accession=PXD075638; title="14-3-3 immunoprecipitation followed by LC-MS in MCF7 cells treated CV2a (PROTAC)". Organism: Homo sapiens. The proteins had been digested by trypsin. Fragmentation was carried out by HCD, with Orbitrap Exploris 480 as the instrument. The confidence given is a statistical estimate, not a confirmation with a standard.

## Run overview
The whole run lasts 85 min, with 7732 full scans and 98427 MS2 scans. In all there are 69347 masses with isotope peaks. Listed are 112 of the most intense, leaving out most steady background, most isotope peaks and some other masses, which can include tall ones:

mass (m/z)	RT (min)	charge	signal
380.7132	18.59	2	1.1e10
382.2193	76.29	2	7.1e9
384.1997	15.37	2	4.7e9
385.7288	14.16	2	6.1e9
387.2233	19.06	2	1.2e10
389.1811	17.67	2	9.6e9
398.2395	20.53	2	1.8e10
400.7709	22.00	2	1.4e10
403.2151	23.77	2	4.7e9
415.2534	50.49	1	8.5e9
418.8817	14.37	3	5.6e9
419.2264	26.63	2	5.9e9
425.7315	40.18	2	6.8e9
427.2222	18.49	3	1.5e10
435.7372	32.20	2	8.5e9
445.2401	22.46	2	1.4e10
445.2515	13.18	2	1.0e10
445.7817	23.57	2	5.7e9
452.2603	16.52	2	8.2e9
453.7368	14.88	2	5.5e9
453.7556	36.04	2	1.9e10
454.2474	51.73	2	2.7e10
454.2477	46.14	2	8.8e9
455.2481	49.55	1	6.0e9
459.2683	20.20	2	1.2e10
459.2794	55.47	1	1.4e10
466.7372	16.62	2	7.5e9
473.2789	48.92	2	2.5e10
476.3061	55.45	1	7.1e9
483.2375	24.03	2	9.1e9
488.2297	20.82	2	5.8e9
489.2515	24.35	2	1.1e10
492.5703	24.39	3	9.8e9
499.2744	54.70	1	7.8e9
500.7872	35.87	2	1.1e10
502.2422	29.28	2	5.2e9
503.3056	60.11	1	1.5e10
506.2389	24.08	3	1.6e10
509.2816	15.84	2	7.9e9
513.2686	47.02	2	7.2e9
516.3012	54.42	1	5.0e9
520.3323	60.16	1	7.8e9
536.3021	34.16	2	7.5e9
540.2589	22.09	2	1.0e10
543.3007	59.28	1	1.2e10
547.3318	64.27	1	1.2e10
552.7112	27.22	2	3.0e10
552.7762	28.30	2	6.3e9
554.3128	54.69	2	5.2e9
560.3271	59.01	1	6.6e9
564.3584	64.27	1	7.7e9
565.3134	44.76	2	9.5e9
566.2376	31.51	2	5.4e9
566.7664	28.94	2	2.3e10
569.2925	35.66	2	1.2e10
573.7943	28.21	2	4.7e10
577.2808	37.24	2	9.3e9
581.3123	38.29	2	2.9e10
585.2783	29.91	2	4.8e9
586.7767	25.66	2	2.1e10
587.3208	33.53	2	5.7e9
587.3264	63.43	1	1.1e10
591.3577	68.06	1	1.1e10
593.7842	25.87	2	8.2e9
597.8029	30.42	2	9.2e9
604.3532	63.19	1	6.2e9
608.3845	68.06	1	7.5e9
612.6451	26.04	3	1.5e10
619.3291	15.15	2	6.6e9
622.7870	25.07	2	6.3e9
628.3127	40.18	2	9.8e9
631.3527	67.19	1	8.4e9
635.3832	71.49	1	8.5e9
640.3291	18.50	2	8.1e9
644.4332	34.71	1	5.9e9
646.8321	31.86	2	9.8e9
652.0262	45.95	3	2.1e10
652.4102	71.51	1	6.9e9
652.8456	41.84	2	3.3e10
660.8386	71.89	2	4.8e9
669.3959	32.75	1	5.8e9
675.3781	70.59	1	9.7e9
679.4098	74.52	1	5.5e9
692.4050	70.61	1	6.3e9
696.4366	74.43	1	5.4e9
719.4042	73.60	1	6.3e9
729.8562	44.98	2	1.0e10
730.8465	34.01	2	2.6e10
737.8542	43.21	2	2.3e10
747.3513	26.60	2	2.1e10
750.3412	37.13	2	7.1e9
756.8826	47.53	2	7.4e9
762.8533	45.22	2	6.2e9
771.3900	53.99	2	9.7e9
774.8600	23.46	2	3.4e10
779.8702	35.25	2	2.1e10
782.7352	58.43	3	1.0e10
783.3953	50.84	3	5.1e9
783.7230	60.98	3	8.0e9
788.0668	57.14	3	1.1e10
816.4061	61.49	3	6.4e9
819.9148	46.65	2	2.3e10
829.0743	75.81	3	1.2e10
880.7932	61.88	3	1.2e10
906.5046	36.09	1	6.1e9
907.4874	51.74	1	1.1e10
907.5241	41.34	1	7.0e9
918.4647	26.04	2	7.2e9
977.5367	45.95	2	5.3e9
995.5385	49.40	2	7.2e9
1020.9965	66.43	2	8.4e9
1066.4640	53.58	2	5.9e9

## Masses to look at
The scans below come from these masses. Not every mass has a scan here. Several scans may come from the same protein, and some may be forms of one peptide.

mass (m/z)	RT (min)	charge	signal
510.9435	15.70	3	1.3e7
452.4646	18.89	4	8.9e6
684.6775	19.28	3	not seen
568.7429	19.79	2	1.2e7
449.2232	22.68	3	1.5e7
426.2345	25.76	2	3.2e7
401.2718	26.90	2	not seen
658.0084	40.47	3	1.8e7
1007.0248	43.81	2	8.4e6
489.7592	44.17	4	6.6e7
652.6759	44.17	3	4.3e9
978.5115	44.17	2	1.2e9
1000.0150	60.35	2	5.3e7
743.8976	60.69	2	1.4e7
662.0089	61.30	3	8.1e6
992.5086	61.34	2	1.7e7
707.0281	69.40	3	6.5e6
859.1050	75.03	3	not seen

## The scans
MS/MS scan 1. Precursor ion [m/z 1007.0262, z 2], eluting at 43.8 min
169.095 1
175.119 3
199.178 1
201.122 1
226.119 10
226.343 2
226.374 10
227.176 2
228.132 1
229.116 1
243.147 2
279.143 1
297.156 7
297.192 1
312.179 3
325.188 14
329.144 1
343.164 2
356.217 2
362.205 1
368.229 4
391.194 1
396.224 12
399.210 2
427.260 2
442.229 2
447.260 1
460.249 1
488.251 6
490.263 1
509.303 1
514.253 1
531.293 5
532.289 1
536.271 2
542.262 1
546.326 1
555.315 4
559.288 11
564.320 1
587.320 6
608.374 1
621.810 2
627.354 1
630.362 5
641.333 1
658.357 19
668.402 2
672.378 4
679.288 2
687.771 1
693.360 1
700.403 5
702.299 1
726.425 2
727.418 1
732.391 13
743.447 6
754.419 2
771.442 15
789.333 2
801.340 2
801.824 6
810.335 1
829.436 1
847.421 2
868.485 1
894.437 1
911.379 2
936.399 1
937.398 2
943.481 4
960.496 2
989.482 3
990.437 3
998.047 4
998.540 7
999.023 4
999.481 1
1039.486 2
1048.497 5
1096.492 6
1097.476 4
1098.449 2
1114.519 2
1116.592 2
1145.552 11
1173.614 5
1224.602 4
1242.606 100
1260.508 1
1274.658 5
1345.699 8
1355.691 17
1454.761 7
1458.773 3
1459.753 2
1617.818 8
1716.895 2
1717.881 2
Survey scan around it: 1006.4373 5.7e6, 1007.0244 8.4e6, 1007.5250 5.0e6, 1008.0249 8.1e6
Matches: {"APQVYVLPPPEEEMTK[+57.0215]K": "50%", "APQVYVLPPPEEEM[+57.0215]TKK": "20%", "none of these": "30%"}
Positional isomers that this scan does not fully resolve.
Assigned peaks (best match): 169.095 = b(2), 226.119 = PQ internal, 279.143 = b(3)-18, 297.156 = b(3), 325.188 = PQV internal, 362.205 = VYV internal, 368.229 = a(4), 396.224 = b(4), 488.251 = PQVY internal, 490.263 = QVYV internal, 531.293 = a(5), 542.262 = b(5)-17, 559.288 = b(5), 564.320 = y(4), 587.320 = PQVYV internal, 621.810 = y(10)^2, 630.362 = a(6), 641.333 = b(6)-17, 658.357 = b(6), 693.360 = y(5), 700.403 = PQVYVL internal, 743.447 = a(7), 754.419 = b(7)-17, 771.442 = b(7), 868.485 = b(8), 1048.497 = y(8), 1145.552 = y(9), 1224.602 = y(10)-18, 1242.606 = y(10), 1355.691 = y(11), 1454.761 = y(12), 1617.818 = y(13), 1716.895 = y(14)

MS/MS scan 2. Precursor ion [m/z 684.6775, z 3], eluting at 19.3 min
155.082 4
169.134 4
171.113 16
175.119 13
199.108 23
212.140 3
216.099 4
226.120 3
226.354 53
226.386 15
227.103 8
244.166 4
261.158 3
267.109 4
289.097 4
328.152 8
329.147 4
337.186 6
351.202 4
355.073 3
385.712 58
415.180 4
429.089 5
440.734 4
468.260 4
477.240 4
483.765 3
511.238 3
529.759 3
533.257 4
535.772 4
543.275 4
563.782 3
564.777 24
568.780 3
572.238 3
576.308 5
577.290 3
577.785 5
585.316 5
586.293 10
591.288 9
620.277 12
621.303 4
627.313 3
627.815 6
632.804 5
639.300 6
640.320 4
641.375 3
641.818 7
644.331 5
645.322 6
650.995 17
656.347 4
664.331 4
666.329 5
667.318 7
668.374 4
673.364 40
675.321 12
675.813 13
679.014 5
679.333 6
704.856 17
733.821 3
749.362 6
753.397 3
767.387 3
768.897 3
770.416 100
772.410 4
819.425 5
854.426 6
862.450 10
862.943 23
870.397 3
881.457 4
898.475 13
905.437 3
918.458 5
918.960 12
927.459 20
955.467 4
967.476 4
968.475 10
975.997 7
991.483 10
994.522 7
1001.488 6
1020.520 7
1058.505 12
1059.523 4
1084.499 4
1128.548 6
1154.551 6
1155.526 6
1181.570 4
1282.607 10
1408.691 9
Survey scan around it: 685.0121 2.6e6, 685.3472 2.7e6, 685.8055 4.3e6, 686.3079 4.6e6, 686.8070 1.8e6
Matches: {"TPESTKPGPVC[+57.0215]QPPVSQSR": "99%"}
From: Ankyrin repeat domain-containing protein 40 (ANKRD40, Q6AI12)
Assigned peaks: 155.082 = PG internal, 171.113 = a(2), 175.119 = y(1), 199.108 = b(2), 216.099 = SQ internal, 226.120 = QP internal, 227.103 = PE internal, 289.097 = C[+57.0215]Q internal, 328.152 = b(3), 337.186 = y(6)^2, 351.202 = PGPV internal, 385.712 = y(7)^2, 415.180 = b(4), 440.734 = y(8)-18^2, 477.240 = y(4), 529.759 = y(9)^2, 543.275 = PESTK internal, 568.780 = b(11)-18^2, 576.308 = y(5), 577.785 = b(11)^2, 627.815 = y(11)^2, 632.804 = b(12)-18^2, 641.818 = b(12)^2, 644.331 = b(6), 650.995 = y(18)^3, 656.347 = y(6)-17, 673.364 = y(6), 679.014 = p-17^3, 704.856 = y(13)^2, 753.397 = y(7)-17, 768.897 = y(14)^2, 770.416 = y(7), 819.425 = y(15)^2, 854.426 = y(16)-17^2, 862.943 = y(16)^2, 881.457 = y(8)-17, 898.475 = y(8), 918.458 = y(17)-18^2, 918.960 = y(17)-17^2, 927.459 = y(17)^2, 967.476 = y(18)-17^2, 975.997 = y(18)^2, 994.522 = b(10), 1058.505 = y(9), 1154.551 = b(11), 1282.607 = b(12), 1408.691 = y(13)
Further peaks fit a co-eluting peptide: KLHELTVMQDR [z=2] - 749.362 = y(6), 862.450 = y(7), 991.483 = y(8), 1128.548 = y(9)

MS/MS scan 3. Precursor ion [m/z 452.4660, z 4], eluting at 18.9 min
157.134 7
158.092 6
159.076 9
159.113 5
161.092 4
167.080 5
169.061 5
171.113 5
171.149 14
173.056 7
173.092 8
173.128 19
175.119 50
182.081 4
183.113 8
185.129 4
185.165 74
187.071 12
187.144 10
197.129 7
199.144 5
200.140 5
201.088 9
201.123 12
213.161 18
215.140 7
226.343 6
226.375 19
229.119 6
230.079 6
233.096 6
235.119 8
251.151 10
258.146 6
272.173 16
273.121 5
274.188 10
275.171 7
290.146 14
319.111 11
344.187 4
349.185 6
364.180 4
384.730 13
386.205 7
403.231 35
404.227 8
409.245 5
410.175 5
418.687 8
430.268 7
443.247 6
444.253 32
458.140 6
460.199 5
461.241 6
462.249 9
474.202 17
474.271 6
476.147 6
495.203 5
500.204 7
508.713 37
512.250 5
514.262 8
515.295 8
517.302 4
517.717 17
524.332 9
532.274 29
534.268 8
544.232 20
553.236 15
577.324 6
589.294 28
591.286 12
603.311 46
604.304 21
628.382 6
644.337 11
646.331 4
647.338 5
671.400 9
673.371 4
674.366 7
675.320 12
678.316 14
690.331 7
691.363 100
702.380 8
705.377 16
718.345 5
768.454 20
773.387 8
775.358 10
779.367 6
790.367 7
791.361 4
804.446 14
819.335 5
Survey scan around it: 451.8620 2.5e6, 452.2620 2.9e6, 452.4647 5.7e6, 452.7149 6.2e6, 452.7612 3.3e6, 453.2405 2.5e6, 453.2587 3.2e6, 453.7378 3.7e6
Matches: {"IDSHHDNQSAVAELDR": "99%"}
From: Apoptosis-stimulating of p53 protein 2 (TP53BP2, Q13625)
Assigned peaks: 158.092 = y(1)-17, 175.119 = y(1), 201.123 = a(2), 229.119 = b(2), 258.146 = SAV internal, 273.121 = y(2)-17, 290.146 = y(2), 386.205 = y(3)-17, 403.231 = y(3), 410.175 = b(7)^2, 474.202 = b(8)^2, 508.713 = b(9)-18^2, 514.262 = y(4)-18, 517.717 = b(9)^2, 532.274 = y(4), 544.232 = b(10)-18^2, 553.236 = b(10)^2, 603.311 = y(5), 702.380 = y(6), 819.335 = b(7)

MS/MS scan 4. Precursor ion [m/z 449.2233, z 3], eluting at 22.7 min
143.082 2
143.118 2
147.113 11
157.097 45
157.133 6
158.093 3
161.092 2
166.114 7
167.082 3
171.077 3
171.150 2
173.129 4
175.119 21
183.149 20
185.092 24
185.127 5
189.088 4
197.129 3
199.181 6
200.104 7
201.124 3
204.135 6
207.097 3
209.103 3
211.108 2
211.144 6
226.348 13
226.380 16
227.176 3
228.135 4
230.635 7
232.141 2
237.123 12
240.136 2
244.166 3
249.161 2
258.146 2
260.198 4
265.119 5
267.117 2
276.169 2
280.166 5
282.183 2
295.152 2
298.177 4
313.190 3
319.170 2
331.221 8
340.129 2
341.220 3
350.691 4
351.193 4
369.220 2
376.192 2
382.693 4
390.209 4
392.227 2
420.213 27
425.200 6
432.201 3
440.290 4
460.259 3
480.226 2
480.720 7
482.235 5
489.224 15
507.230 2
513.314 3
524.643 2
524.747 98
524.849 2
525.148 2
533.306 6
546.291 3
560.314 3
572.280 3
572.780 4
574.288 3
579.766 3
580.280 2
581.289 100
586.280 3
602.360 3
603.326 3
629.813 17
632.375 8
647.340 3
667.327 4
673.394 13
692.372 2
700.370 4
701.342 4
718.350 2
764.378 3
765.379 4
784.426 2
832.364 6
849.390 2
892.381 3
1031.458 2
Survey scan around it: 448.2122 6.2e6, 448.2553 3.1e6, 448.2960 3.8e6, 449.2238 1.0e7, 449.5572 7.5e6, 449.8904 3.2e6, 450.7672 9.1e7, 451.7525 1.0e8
Matches: {"SPLAQMEEERR": "99%"}
From: Septin-7 (SEPTIN7, Q16181)
Assigned peaks: 157.097 = a(2), 158.093 = y(1)-17, 166.114 = y(2)^2, 167.082 = b(2)-18, 175.119 = y(1), 183.149 = PL-28 internal, 185.092 = b(2), 200.104 = AQ internal, 211.144 = PL internal, 230.635 = y(3)^2, 280.166 = b(3)-18, 282.183 = PLA internal, 298.177 = b(3), 313.190 = LAQ internal, 331.221 = y(2), 420.213 = y(10)^3, 425.200 = y(6)^2, 460.259 = y(3), 480.226 = y(7)-18^2, 480.720 = y(7)-17^2, 489.224 = y(7)^2, 524.747 = y(8)^2, 572.280 = y(4)-17, 572.780 = y(9)-17^2, 581.289 = y(9)^2, 586.280 = b(10)^2, 629.813 = y(10)^2, 718.350 = y(5), 832.364 = y(6)-17, 849.390 = y(6), 1031.458 = y(8)-17

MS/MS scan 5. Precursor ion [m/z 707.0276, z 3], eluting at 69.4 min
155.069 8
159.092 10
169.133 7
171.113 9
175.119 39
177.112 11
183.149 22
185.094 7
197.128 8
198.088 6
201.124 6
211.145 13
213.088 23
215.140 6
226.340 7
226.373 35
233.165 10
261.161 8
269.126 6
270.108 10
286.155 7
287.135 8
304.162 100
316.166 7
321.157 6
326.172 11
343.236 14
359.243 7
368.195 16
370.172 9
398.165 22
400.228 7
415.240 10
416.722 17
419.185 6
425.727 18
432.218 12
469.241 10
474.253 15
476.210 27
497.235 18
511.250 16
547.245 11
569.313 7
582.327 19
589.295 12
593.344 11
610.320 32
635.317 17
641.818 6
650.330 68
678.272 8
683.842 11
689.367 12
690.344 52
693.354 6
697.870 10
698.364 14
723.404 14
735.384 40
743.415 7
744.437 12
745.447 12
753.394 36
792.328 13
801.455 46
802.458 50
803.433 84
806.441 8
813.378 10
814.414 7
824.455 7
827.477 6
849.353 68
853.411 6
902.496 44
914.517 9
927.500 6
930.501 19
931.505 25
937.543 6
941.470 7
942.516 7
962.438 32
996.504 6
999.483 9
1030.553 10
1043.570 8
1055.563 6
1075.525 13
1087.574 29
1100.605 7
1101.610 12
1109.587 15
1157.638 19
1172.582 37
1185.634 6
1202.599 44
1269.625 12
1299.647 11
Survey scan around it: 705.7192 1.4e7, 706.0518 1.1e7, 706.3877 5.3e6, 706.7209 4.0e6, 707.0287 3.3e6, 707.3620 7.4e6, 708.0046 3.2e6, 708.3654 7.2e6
Matches: {"VPFAPGPSPPPLLGNMDQER": "99%"}
From: GRB10-interacting GYF protein 1 (GIGYF1, O75420)
Assigned peaks: 169.133 = a(2), 175.119 = y(1), 197.128 = b(2), 286.155 = y(2)-18, 287.135 = y(2)-17, 304.162 = y(2), 316.166 = PFA internal, 432.218 = y(3), 547.245 = y(4), 569.313 = b(6), 635.317 = y(11)^2, 683.842 = y(12)^2, 735.384 = b(8)-18, 753.394 = b(8), 792.328 = y(6), 849.353 = y(7), 962.438 = y(8), 1075.525 = y(9), 1157.638 = b(12), 1172.582 = y(10), 1269.625 = y(11)

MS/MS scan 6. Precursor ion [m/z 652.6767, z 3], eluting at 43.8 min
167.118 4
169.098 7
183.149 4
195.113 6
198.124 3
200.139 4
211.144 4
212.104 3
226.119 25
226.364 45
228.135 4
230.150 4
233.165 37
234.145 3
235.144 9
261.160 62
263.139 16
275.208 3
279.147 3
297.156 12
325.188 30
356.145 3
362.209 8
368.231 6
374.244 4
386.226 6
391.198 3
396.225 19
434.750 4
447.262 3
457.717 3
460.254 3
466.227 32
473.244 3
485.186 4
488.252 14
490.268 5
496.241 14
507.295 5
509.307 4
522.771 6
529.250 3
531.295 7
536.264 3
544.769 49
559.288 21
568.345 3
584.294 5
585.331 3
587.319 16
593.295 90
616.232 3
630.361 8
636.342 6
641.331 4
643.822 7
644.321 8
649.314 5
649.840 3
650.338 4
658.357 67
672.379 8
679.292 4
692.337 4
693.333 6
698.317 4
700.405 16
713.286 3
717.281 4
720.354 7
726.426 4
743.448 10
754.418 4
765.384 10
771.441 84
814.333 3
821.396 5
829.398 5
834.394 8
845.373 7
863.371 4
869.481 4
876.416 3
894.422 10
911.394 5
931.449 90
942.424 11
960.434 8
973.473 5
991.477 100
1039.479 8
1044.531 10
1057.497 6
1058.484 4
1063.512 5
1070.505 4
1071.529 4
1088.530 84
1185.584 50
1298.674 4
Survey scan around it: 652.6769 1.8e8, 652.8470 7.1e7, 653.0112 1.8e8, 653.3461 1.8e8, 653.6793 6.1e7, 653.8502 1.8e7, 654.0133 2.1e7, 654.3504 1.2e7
Matches: {"APQVYVLPPPEEEMTKK": "99%"}
Assigned peaks: 167.118 = PP-28 internal, 169.098 = b(2), 183.149 = LP-28 internal, 195.113 = PP internal, 198.124 = PQ-28 internal, 200.139 = QV-28 internal, 211.144 = LP internal, 226.119 = PQ internal, 228.135 = QV internal, 230.150 = TK internal, 235.144 = VY-28 internal, 263.139 = VY internal, 275.208 = y(2), 279.147 = b(3)-18, 297.156 = b(3), 325.188 = PQV internal, 356.145 = PEE internal, 362.209 = VYV internal, 368.231 = a(4), 391.198 = QVY internal, 396.225 = b(4), 485.186 = PEEE internal, 488.252 = PQVY internal, 490.268 = y(4)-17, 496.241 = y(8)^2, 507.295 = y(4), 531.295 = a(5), 544.769 = y(9)^2, 559.288 = b(5), 584.294 = y(10)-18^2, 587.319 = PQVYV internal, 593.295 = y(10)^2, 616.232 = PEEEM internal, 630.361 = a(6), 636.342 = y(5), 641.331 = b(6)-17, 649.840 = y(11)^2, 650.338 = y(11)^2 iso1, 658.357 = b(6), 679.292 = PPPEEE internal, 700.405 = PQVYVL internal, 713.286 = PPEEEM internal, 717.281 = PEEEMT internal, 743.448 = a(7), 754.418 = b(7)-17, 765.384 = y(6), 771.441 = b(7), 876.416 = y(7)-18, 894.422 = y(7), 973.473 = y(8)-18, 991.477 = y(8), 1088.530 = y(9), 1185.584 = y(10), 1298.674 = y(11)
Further peaks fit a co-eluting peptide: FLIPNASQAESK [z=2] - 234.145 = y(2), 261.160 = b(2), 374.244 = b(3), 649.314 = y(6), 720.354 = y(7), 834.394 = y(8), 931.449 = y(9), 1044.531 = y(10)

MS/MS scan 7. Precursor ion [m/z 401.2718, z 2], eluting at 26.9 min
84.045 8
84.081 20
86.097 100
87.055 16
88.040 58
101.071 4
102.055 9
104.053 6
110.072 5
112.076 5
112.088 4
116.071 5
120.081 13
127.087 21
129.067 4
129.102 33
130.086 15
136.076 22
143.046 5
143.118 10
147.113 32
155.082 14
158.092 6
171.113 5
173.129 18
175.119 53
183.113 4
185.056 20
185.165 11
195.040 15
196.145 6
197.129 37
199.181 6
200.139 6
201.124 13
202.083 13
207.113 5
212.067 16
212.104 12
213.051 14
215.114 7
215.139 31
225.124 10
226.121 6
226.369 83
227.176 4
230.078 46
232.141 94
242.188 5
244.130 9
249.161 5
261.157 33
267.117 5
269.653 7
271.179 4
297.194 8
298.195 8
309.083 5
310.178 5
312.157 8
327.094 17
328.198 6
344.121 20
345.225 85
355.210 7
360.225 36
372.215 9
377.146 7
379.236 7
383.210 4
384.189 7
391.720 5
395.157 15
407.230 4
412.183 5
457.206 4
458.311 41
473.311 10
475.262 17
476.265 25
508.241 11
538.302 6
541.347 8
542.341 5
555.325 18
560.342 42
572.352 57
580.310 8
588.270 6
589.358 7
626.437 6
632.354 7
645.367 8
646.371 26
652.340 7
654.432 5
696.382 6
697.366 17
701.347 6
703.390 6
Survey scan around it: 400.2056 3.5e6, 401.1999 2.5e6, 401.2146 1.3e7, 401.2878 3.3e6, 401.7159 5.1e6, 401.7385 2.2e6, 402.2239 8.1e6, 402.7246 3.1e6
Matches: no confident match

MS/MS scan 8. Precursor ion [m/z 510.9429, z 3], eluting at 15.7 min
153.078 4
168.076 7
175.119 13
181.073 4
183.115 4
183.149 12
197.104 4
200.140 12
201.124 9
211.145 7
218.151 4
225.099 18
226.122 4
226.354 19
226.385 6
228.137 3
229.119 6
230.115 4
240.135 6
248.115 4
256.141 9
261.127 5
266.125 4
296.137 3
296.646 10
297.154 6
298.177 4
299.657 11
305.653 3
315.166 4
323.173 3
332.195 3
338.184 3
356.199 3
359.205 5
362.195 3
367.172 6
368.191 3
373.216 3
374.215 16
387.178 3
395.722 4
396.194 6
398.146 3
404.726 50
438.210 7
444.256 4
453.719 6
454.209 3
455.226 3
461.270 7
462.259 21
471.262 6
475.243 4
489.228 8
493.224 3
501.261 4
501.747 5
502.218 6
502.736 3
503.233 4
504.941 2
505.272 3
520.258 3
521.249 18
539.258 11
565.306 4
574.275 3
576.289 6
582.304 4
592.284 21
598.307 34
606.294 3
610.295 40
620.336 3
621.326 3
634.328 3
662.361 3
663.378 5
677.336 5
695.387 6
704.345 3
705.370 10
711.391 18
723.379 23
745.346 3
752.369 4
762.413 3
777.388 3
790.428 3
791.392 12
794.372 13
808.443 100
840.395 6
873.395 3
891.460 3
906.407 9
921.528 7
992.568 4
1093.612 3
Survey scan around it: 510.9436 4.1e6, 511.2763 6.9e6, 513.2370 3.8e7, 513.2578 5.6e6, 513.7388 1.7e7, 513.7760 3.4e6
Matches: {"HSAAATALPLSHGAAR": "99%"}
From: GRB10-interacting GYF protein 1 (GIGYF1, O75420)
Assigned peaks: 175.119 = y(1), 183.149 = LP-28 internal, 197.104 = a(2), 201.124 = LS internal, 211.145 = LP internal, 225.099 = b(2), 230.115 = SAA internal, 256.141 = y(5)^2, 261.127 = b(6)-18^2, 266.125 = HGA internal, 296.137 = b(3), 296.646 = b(7)-18^2, 298.177 = PLS internal, 299.657 = y(6)^2, 305.653 = b(7)^2, 315.166 = AAAT internal, 338.184 = LSH internal, 356.199 = y(7)^2, 362.195 = b(8)^2, 367.172 = b(4), 374.215 = y(4), 395.722 = y(8)-18^2, 404.726 = y(8)^2, 438.210 = b(5), 461.270 = y(9)^2, 504.941 = p-18^3, 505.272 = p-17^3, 521.249 = b(6)-18, 539.258 = b(6), 582.304 = a(7), 592.284 = b(7)-18, 598.307 = y(6), 610.295 = b(7), 634.328 = b(14)-18^2, 695.387 = a(8), 705.370 = b(8)-18, 711.391 = y(7), 723.379 = b(8), 790.428 = y(8)-18, 808.443 = y(8), 921.528 = y(9), 992.568 = y(10), 1093.612 = y(11)

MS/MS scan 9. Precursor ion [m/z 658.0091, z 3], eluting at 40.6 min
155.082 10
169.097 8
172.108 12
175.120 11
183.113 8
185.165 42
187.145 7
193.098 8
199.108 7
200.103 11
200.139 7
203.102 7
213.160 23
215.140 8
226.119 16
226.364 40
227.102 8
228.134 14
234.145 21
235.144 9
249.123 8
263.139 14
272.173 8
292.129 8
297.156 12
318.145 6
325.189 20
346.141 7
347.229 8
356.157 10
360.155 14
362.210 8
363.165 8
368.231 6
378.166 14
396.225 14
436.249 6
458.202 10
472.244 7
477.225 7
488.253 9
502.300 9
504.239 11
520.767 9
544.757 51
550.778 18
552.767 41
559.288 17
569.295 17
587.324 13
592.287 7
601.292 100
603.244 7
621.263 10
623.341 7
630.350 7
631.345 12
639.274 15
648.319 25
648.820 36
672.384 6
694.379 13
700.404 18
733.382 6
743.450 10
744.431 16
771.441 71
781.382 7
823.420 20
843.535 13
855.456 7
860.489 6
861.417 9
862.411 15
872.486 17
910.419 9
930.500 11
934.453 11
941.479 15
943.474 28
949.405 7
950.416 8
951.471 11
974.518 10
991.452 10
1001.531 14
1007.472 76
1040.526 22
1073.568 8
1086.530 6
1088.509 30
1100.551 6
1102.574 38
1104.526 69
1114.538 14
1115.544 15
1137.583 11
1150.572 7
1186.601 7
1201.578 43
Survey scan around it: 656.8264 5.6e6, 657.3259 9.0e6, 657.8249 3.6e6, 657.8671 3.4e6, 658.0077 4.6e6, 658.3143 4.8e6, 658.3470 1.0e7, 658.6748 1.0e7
Against scan 6, this peptide measures about 16.00 Da heavier. Shared peaks include that scan's b(2), b(3), b(4), b(5) and b(7). Moved by the same mass, divided by the ion's charge: that scan's y(6) to 781.382, y(7) to 910.419, y(8) to 1007.472, y(8)^2 to 504.239, y(9) to 1104.526.
Matches: {"APQVYVLPPPEEEM[+15.9949]TKK": "99%"}
Assigned peaks: 169.097 = b(2), 297.156 = b(3), 325.189 = PQV internal, 362.210 = VYV internal, 368.231 = a(4), 396.225 = b(4), 472.244 = y(8)-64^2, 488.253 = PQVY internal, 504.239 = y(8)^2, 520.767 = y(9)-64^2, 552.767 = y(9)^2, 559.288 = b(5), 569.295 = y(10)-64^2, 592.287 = y(10)-18^2, 601.292 = y(10)^2, 700.404 = PQVYVL internal, 743.450 = a(7), 771.441 = b(7), 781.382 = y(6), 910.419 = y(7), 943.474 = y(8)-64, 1007.472 = y(8), 1040.526 = y(9)-64, 1104.526 = y(9), 1137.583 = y(10)-64, 1201.578 = y(10)

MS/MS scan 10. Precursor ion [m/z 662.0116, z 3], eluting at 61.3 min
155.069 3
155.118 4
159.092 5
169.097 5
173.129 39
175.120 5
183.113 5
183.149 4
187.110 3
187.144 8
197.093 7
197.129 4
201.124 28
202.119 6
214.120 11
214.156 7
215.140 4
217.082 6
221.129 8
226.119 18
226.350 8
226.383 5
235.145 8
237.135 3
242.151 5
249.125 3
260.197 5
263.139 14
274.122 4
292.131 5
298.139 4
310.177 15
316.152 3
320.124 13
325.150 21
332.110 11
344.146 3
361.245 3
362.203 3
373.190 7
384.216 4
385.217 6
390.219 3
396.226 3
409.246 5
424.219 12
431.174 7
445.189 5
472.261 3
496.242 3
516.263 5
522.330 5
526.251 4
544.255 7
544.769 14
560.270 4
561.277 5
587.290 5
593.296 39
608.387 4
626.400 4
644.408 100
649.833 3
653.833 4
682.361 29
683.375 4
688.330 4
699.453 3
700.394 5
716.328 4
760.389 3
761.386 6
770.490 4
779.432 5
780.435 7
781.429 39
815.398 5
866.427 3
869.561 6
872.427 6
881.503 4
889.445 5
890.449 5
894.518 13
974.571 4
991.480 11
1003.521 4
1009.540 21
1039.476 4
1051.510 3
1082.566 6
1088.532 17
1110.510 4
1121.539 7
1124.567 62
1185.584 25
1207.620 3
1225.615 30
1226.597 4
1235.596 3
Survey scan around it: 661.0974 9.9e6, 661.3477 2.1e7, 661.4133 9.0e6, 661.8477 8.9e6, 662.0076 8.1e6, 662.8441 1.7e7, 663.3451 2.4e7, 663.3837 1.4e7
Compared with scan 6, this peptide measures about 28.00 Da heavier. Shared peaks include that scan's y(8), y(8)^2, y(9), y(9)^2, y(10), y(10)^2 and y(11)^2. Moved by the same mass: scan 6's b(4) to 424.219, b(5) to 587.290.
Matches: {"[+27.9949]-APQVYVLPPPEEEMTKK": "85%", "none of these": "15%"}
Assigned peaks: 169.097 = a(2), 197.093 = b(2), 325.150 = b(3), 396.226 = a(4), 424.219 = b(4), 496.242 = y(8)^2, 544.769 = y(9)^2, 587.290 = b(5), 593.296 = y(10)^2, 649.833 = y(11)^2, 781.429 = b(7)-18, 991.480 = y(8), 1088.532 = y(9), 1185.584 = y(10)

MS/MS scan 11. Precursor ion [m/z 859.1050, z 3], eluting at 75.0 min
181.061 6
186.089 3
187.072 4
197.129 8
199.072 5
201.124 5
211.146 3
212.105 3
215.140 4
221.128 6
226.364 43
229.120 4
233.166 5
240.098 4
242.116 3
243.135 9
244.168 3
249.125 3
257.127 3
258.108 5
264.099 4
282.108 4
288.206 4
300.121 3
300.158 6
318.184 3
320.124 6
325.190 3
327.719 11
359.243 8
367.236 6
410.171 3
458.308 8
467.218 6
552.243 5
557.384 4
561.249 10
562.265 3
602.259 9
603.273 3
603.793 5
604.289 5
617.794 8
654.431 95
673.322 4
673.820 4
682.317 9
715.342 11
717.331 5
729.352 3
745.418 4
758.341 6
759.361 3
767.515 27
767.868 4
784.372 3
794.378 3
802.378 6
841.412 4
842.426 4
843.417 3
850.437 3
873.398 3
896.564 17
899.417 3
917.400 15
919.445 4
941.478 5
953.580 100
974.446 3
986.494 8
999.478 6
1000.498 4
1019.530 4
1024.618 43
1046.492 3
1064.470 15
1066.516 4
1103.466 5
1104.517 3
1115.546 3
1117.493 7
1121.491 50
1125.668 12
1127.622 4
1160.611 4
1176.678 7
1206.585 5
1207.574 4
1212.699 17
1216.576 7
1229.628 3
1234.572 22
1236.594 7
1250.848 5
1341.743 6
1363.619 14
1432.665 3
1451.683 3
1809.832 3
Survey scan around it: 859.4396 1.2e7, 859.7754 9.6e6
Matches: {"TFSHELSDFGLESTAGEIPVVAIR": "99%"}
From: Protein disulfide-isomerase A3 (PDIA3, P30101)
Assigned peaks: 187.072 = GE internal, 197.129 = PV internal, 201.124 = LS internal, 211.146 = IP internal, 215.140 = EL-28 internal, 221.128 = a(2), 240.098 = AGE-18 internal, 243.135 = EL internal, 249.125 = b(2), 258.108 = AGE internal, 288.206 = y(2), 300.158 = GLE internal, 318.184 = FGL internal, 320.124 = DFG internal, 327.719 = y(6)^2, 359.243 = y(3), 367.236 = PVVA internal, 458.308 = y(4), 552.243 = b(10)-18^2, 557.384 = y(5), 561.249 = b(10)^2, 602.259 = b(5), 617.794 = b(11)^2, 654.431 = y(6), 682.317 = b(12)^2, 715.342 = b(6), 767.515 = y(7), 784.372 = b(7)-18, 802.378 = b(7), 896.564 = y(8), 917.400 = b(8), 953.580 = y(9), 1024.618 = y(10), 1064.470 = b(9), 1121.491 = b(10), 1125.668 = y(11), 1206.585 = a(11), 1212.699 = y(12), 1216.576 = b(11)-18, 1234.572 = b(11), 1341.743 = y(13), 1363.619 = b(12)

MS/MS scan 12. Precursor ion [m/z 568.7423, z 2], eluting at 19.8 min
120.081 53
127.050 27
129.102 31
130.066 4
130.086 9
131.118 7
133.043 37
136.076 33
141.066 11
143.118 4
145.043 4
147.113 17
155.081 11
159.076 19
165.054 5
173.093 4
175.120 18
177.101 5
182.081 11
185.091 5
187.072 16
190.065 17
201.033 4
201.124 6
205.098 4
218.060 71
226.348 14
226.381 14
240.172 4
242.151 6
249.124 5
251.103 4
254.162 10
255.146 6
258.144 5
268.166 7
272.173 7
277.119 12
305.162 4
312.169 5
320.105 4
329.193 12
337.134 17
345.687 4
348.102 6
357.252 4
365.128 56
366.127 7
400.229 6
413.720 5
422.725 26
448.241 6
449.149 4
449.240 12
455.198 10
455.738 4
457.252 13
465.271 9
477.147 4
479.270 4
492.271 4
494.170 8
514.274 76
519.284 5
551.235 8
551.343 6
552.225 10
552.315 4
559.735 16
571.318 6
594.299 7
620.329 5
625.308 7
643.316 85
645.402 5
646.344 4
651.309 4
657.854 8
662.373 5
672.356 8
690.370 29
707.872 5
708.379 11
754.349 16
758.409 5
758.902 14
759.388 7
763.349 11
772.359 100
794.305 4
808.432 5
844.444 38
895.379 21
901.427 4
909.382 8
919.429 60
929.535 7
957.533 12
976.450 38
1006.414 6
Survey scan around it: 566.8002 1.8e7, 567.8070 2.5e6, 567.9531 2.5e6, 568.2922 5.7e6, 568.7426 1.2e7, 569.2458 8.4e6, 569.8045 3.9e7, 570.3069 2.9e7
Matches: {"C[+57.0215]GFEEGGAGPR": "99%"}
From: GRB10-interacting GYF protein 1 (GIGYF1, O75420)
Assigned peaks: 120.081 = imm(F), 133.043 = a(1), 155.081 = GP internal, 159.076 = EG-28 internal, 175.120 = y(1), 177.101 = GF-28 internal, 187.072 = EG internal, 190.065 = a(2), 205.098 = GF internal, 218.060 = b(2), 249.124 = y(6)-17^2, 254.162 = y(2)-18, 255.146 = y(2)-17, 272.173 = y(2), 277.119 = FE internal, 312.169 = y(3)-17, 329.193 = y(3), 337.134 = a(3), 365.128 = b(3), 400.229 = y(4), 457.252 = y(5), 494.170 = b(4), 514.274 = y(6), 559.735 = p-18^2, 625.308 = y(7)-18, 643.316 = y(7), 754.349 = y(8)-18, 772.359 = y(8), 919.429 = y(9), 976.450 = y(10)

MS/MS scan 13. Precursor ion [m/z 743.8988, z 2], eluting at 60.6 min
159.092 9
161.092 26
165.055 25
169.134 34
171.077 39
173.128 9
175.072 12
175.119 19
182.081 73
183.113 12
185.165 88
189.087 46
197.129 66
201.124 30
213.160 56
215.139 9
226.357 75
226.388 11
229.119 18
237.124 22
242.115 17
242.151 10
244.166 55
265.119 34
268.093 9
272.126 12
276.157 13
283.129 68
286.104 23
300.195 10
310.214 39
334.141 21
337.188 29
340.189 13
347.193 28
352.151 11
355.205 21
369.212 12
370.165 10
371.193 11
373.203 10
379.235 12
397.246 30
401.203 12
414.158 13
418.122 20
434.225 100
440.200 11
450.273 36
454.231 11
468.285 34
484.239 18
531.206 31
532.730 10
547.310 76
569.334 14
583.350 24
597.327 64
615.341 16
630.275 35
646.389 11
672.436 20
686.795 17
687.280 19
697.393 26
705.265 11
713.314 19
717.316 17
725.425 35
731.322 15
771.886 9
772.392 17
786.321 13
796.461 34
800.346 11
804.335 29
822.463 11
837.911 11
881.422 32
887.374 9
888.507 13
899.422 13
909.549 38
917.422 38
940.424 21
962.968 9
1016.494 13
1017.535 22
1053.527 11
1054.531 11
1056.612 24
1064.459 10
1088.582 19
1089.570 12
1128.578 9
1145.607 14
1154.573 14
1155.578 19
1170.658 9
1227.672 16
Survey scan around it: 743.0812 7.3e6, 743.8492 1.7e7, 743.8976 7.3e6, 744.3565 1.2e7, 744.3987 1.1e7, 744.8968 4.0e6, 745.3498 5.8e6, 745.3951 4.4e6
Matches: {"STAGNFLVNPLEPK": "99%"}
From: SRSF protein kinase 1 (SRPK1, Q96SB4)
Assigned peaks: 161.092 = a(2), 171.077 = b(2)-18, 189.087 = b(2), 242.115 = b(3)-18, 244.166 = y(2), 373.203 = y(3), 414.158 = b(5)-17, 468.285 = y(4)-18, 583.350 = y(5), 697.393 = y(6), 772.392 = b(8)-18, 796.461 = y(7), 909.549 = y(8), 1056.612 = y(9), 1170.658 = y(10), 1227.672 = y(11)

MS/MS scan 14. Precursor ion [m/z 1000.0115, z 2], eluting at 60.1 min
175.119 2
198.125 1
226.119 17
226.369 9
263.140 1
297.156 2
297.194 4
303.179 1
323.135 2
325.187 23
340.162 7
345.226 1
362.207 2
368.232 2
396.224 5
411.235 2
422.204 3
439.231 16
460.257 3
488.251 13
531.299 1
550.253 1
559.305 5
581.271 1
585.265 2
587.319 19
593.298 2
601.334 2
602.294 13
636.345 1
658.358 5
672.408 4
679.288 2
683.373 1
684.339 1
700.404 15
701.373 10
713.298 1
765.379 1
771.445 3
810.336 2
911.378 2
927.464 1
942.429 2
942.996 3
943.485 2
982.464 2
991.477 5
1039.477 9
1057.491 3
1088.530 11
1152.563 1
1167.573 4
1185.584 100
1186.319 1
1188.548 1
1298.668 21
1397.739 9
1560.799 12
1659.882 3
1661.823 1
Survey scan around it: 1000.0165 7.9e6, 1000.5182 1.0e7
Against scan 6, the neutral mass is about 43.00 Da heavier. The peaks in common include that scan's y(5), y(6), y(8), y(9), y(10), y(10)^2 and y(11). Shifted by that mass: scan 6's b(3) to 340.162, b(4) to 439.231, b(5) to 602.294.
Matches: {"[+43.0058]-APQVYVLPPPEEEMTKK": "85%", "none of these": "15%"}
Assigned peaks: 198.125 = PQ-28 internal, 226.119 = PQ internal, 263.140 = VY internal, 323.135 = b(3)-17, 325.187 = PQV internal, 340.162 = b(3), 362.207 = VYV internal, 411.235 = a(4), 422.204 = b(4)-17, 439.231 = b(4), 488.251 = PQVY internal, 550.253 = PPPEE internal, 585.265 = b(5)-17, 587.319 = PQVYV internal, 593.298 = y(10)^2, 602.294 = b(5), 636.345 = y(5), 684.339 = b(6)-17, 700.404 = PQVYVL internal, 765.379 = y(6), 942.996 = y(16)^2, 991.477 = y(8), 1088.530 = y(9), 1167.573 = y(10)-18, 1185.584 = y(10), 1298.668 = y(11), 1397.739 = y(12), 1560.799 = y(13), 1659.882 = y(14)

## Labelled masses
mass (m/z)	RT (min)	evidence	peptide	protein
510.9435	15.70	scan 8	HSAAATALPLSHGAAR	GIGYF1
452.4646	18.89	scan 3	IDSHHDNQSAVAELDR	TP53BP2
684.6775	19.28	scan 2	TPESTKPGPVC[+57.0215]QPPVSQSR	ANKRD40
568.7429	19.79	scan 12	C[+57.0215]GFEEGGAGPR	GIGYF1
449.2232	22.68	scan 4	SPLAQMEEERR	SEPTIN7
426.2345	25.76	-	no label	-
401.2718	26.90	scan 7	no label	-
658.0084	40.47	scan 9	APQVYVLPPPEEEM[+15.9949]TKK	-
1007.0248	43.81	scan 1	APQVYVLPPPEEEMTK[+57.0215]K (uncertain)	-
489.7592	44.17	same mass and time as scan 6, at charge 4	APQVYVLPPPEEEMTKK	-
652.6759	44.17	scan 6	APQVYVLPPPEEEMTKK	-
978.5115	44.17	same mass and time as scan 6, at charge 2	APQVYVLPPPEEEMTKK	-
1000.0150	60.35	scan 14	[+43.0058]-APQVYVLPPPEEEMTKK	-
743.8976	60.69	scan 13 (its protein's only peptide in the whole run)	STAGNFLVNPLEPK	SRPK1 (rests on one peptide)
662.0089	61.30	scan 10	[+27.9949]-APQVYVLPPPEEEMTKK	-
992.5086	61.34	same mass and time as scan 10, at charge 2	[+27.9949]-APQVYVLPPPEEEMTKK	-
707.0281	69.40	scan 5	VPFAPGPSPPPLLGNMDQER	GIGYF1
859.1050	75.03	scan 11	TFSHELSDFGLESTAGEIPVVAIR	PDIA3

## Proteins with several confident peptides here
- Scans 5, 8 and 12: 3 peptides of GRB10-interacting GYF protein 1 (GIGYF1, O75420). These scans cover residues 177-187, 460-475 and 531-550 of its 1035 residues.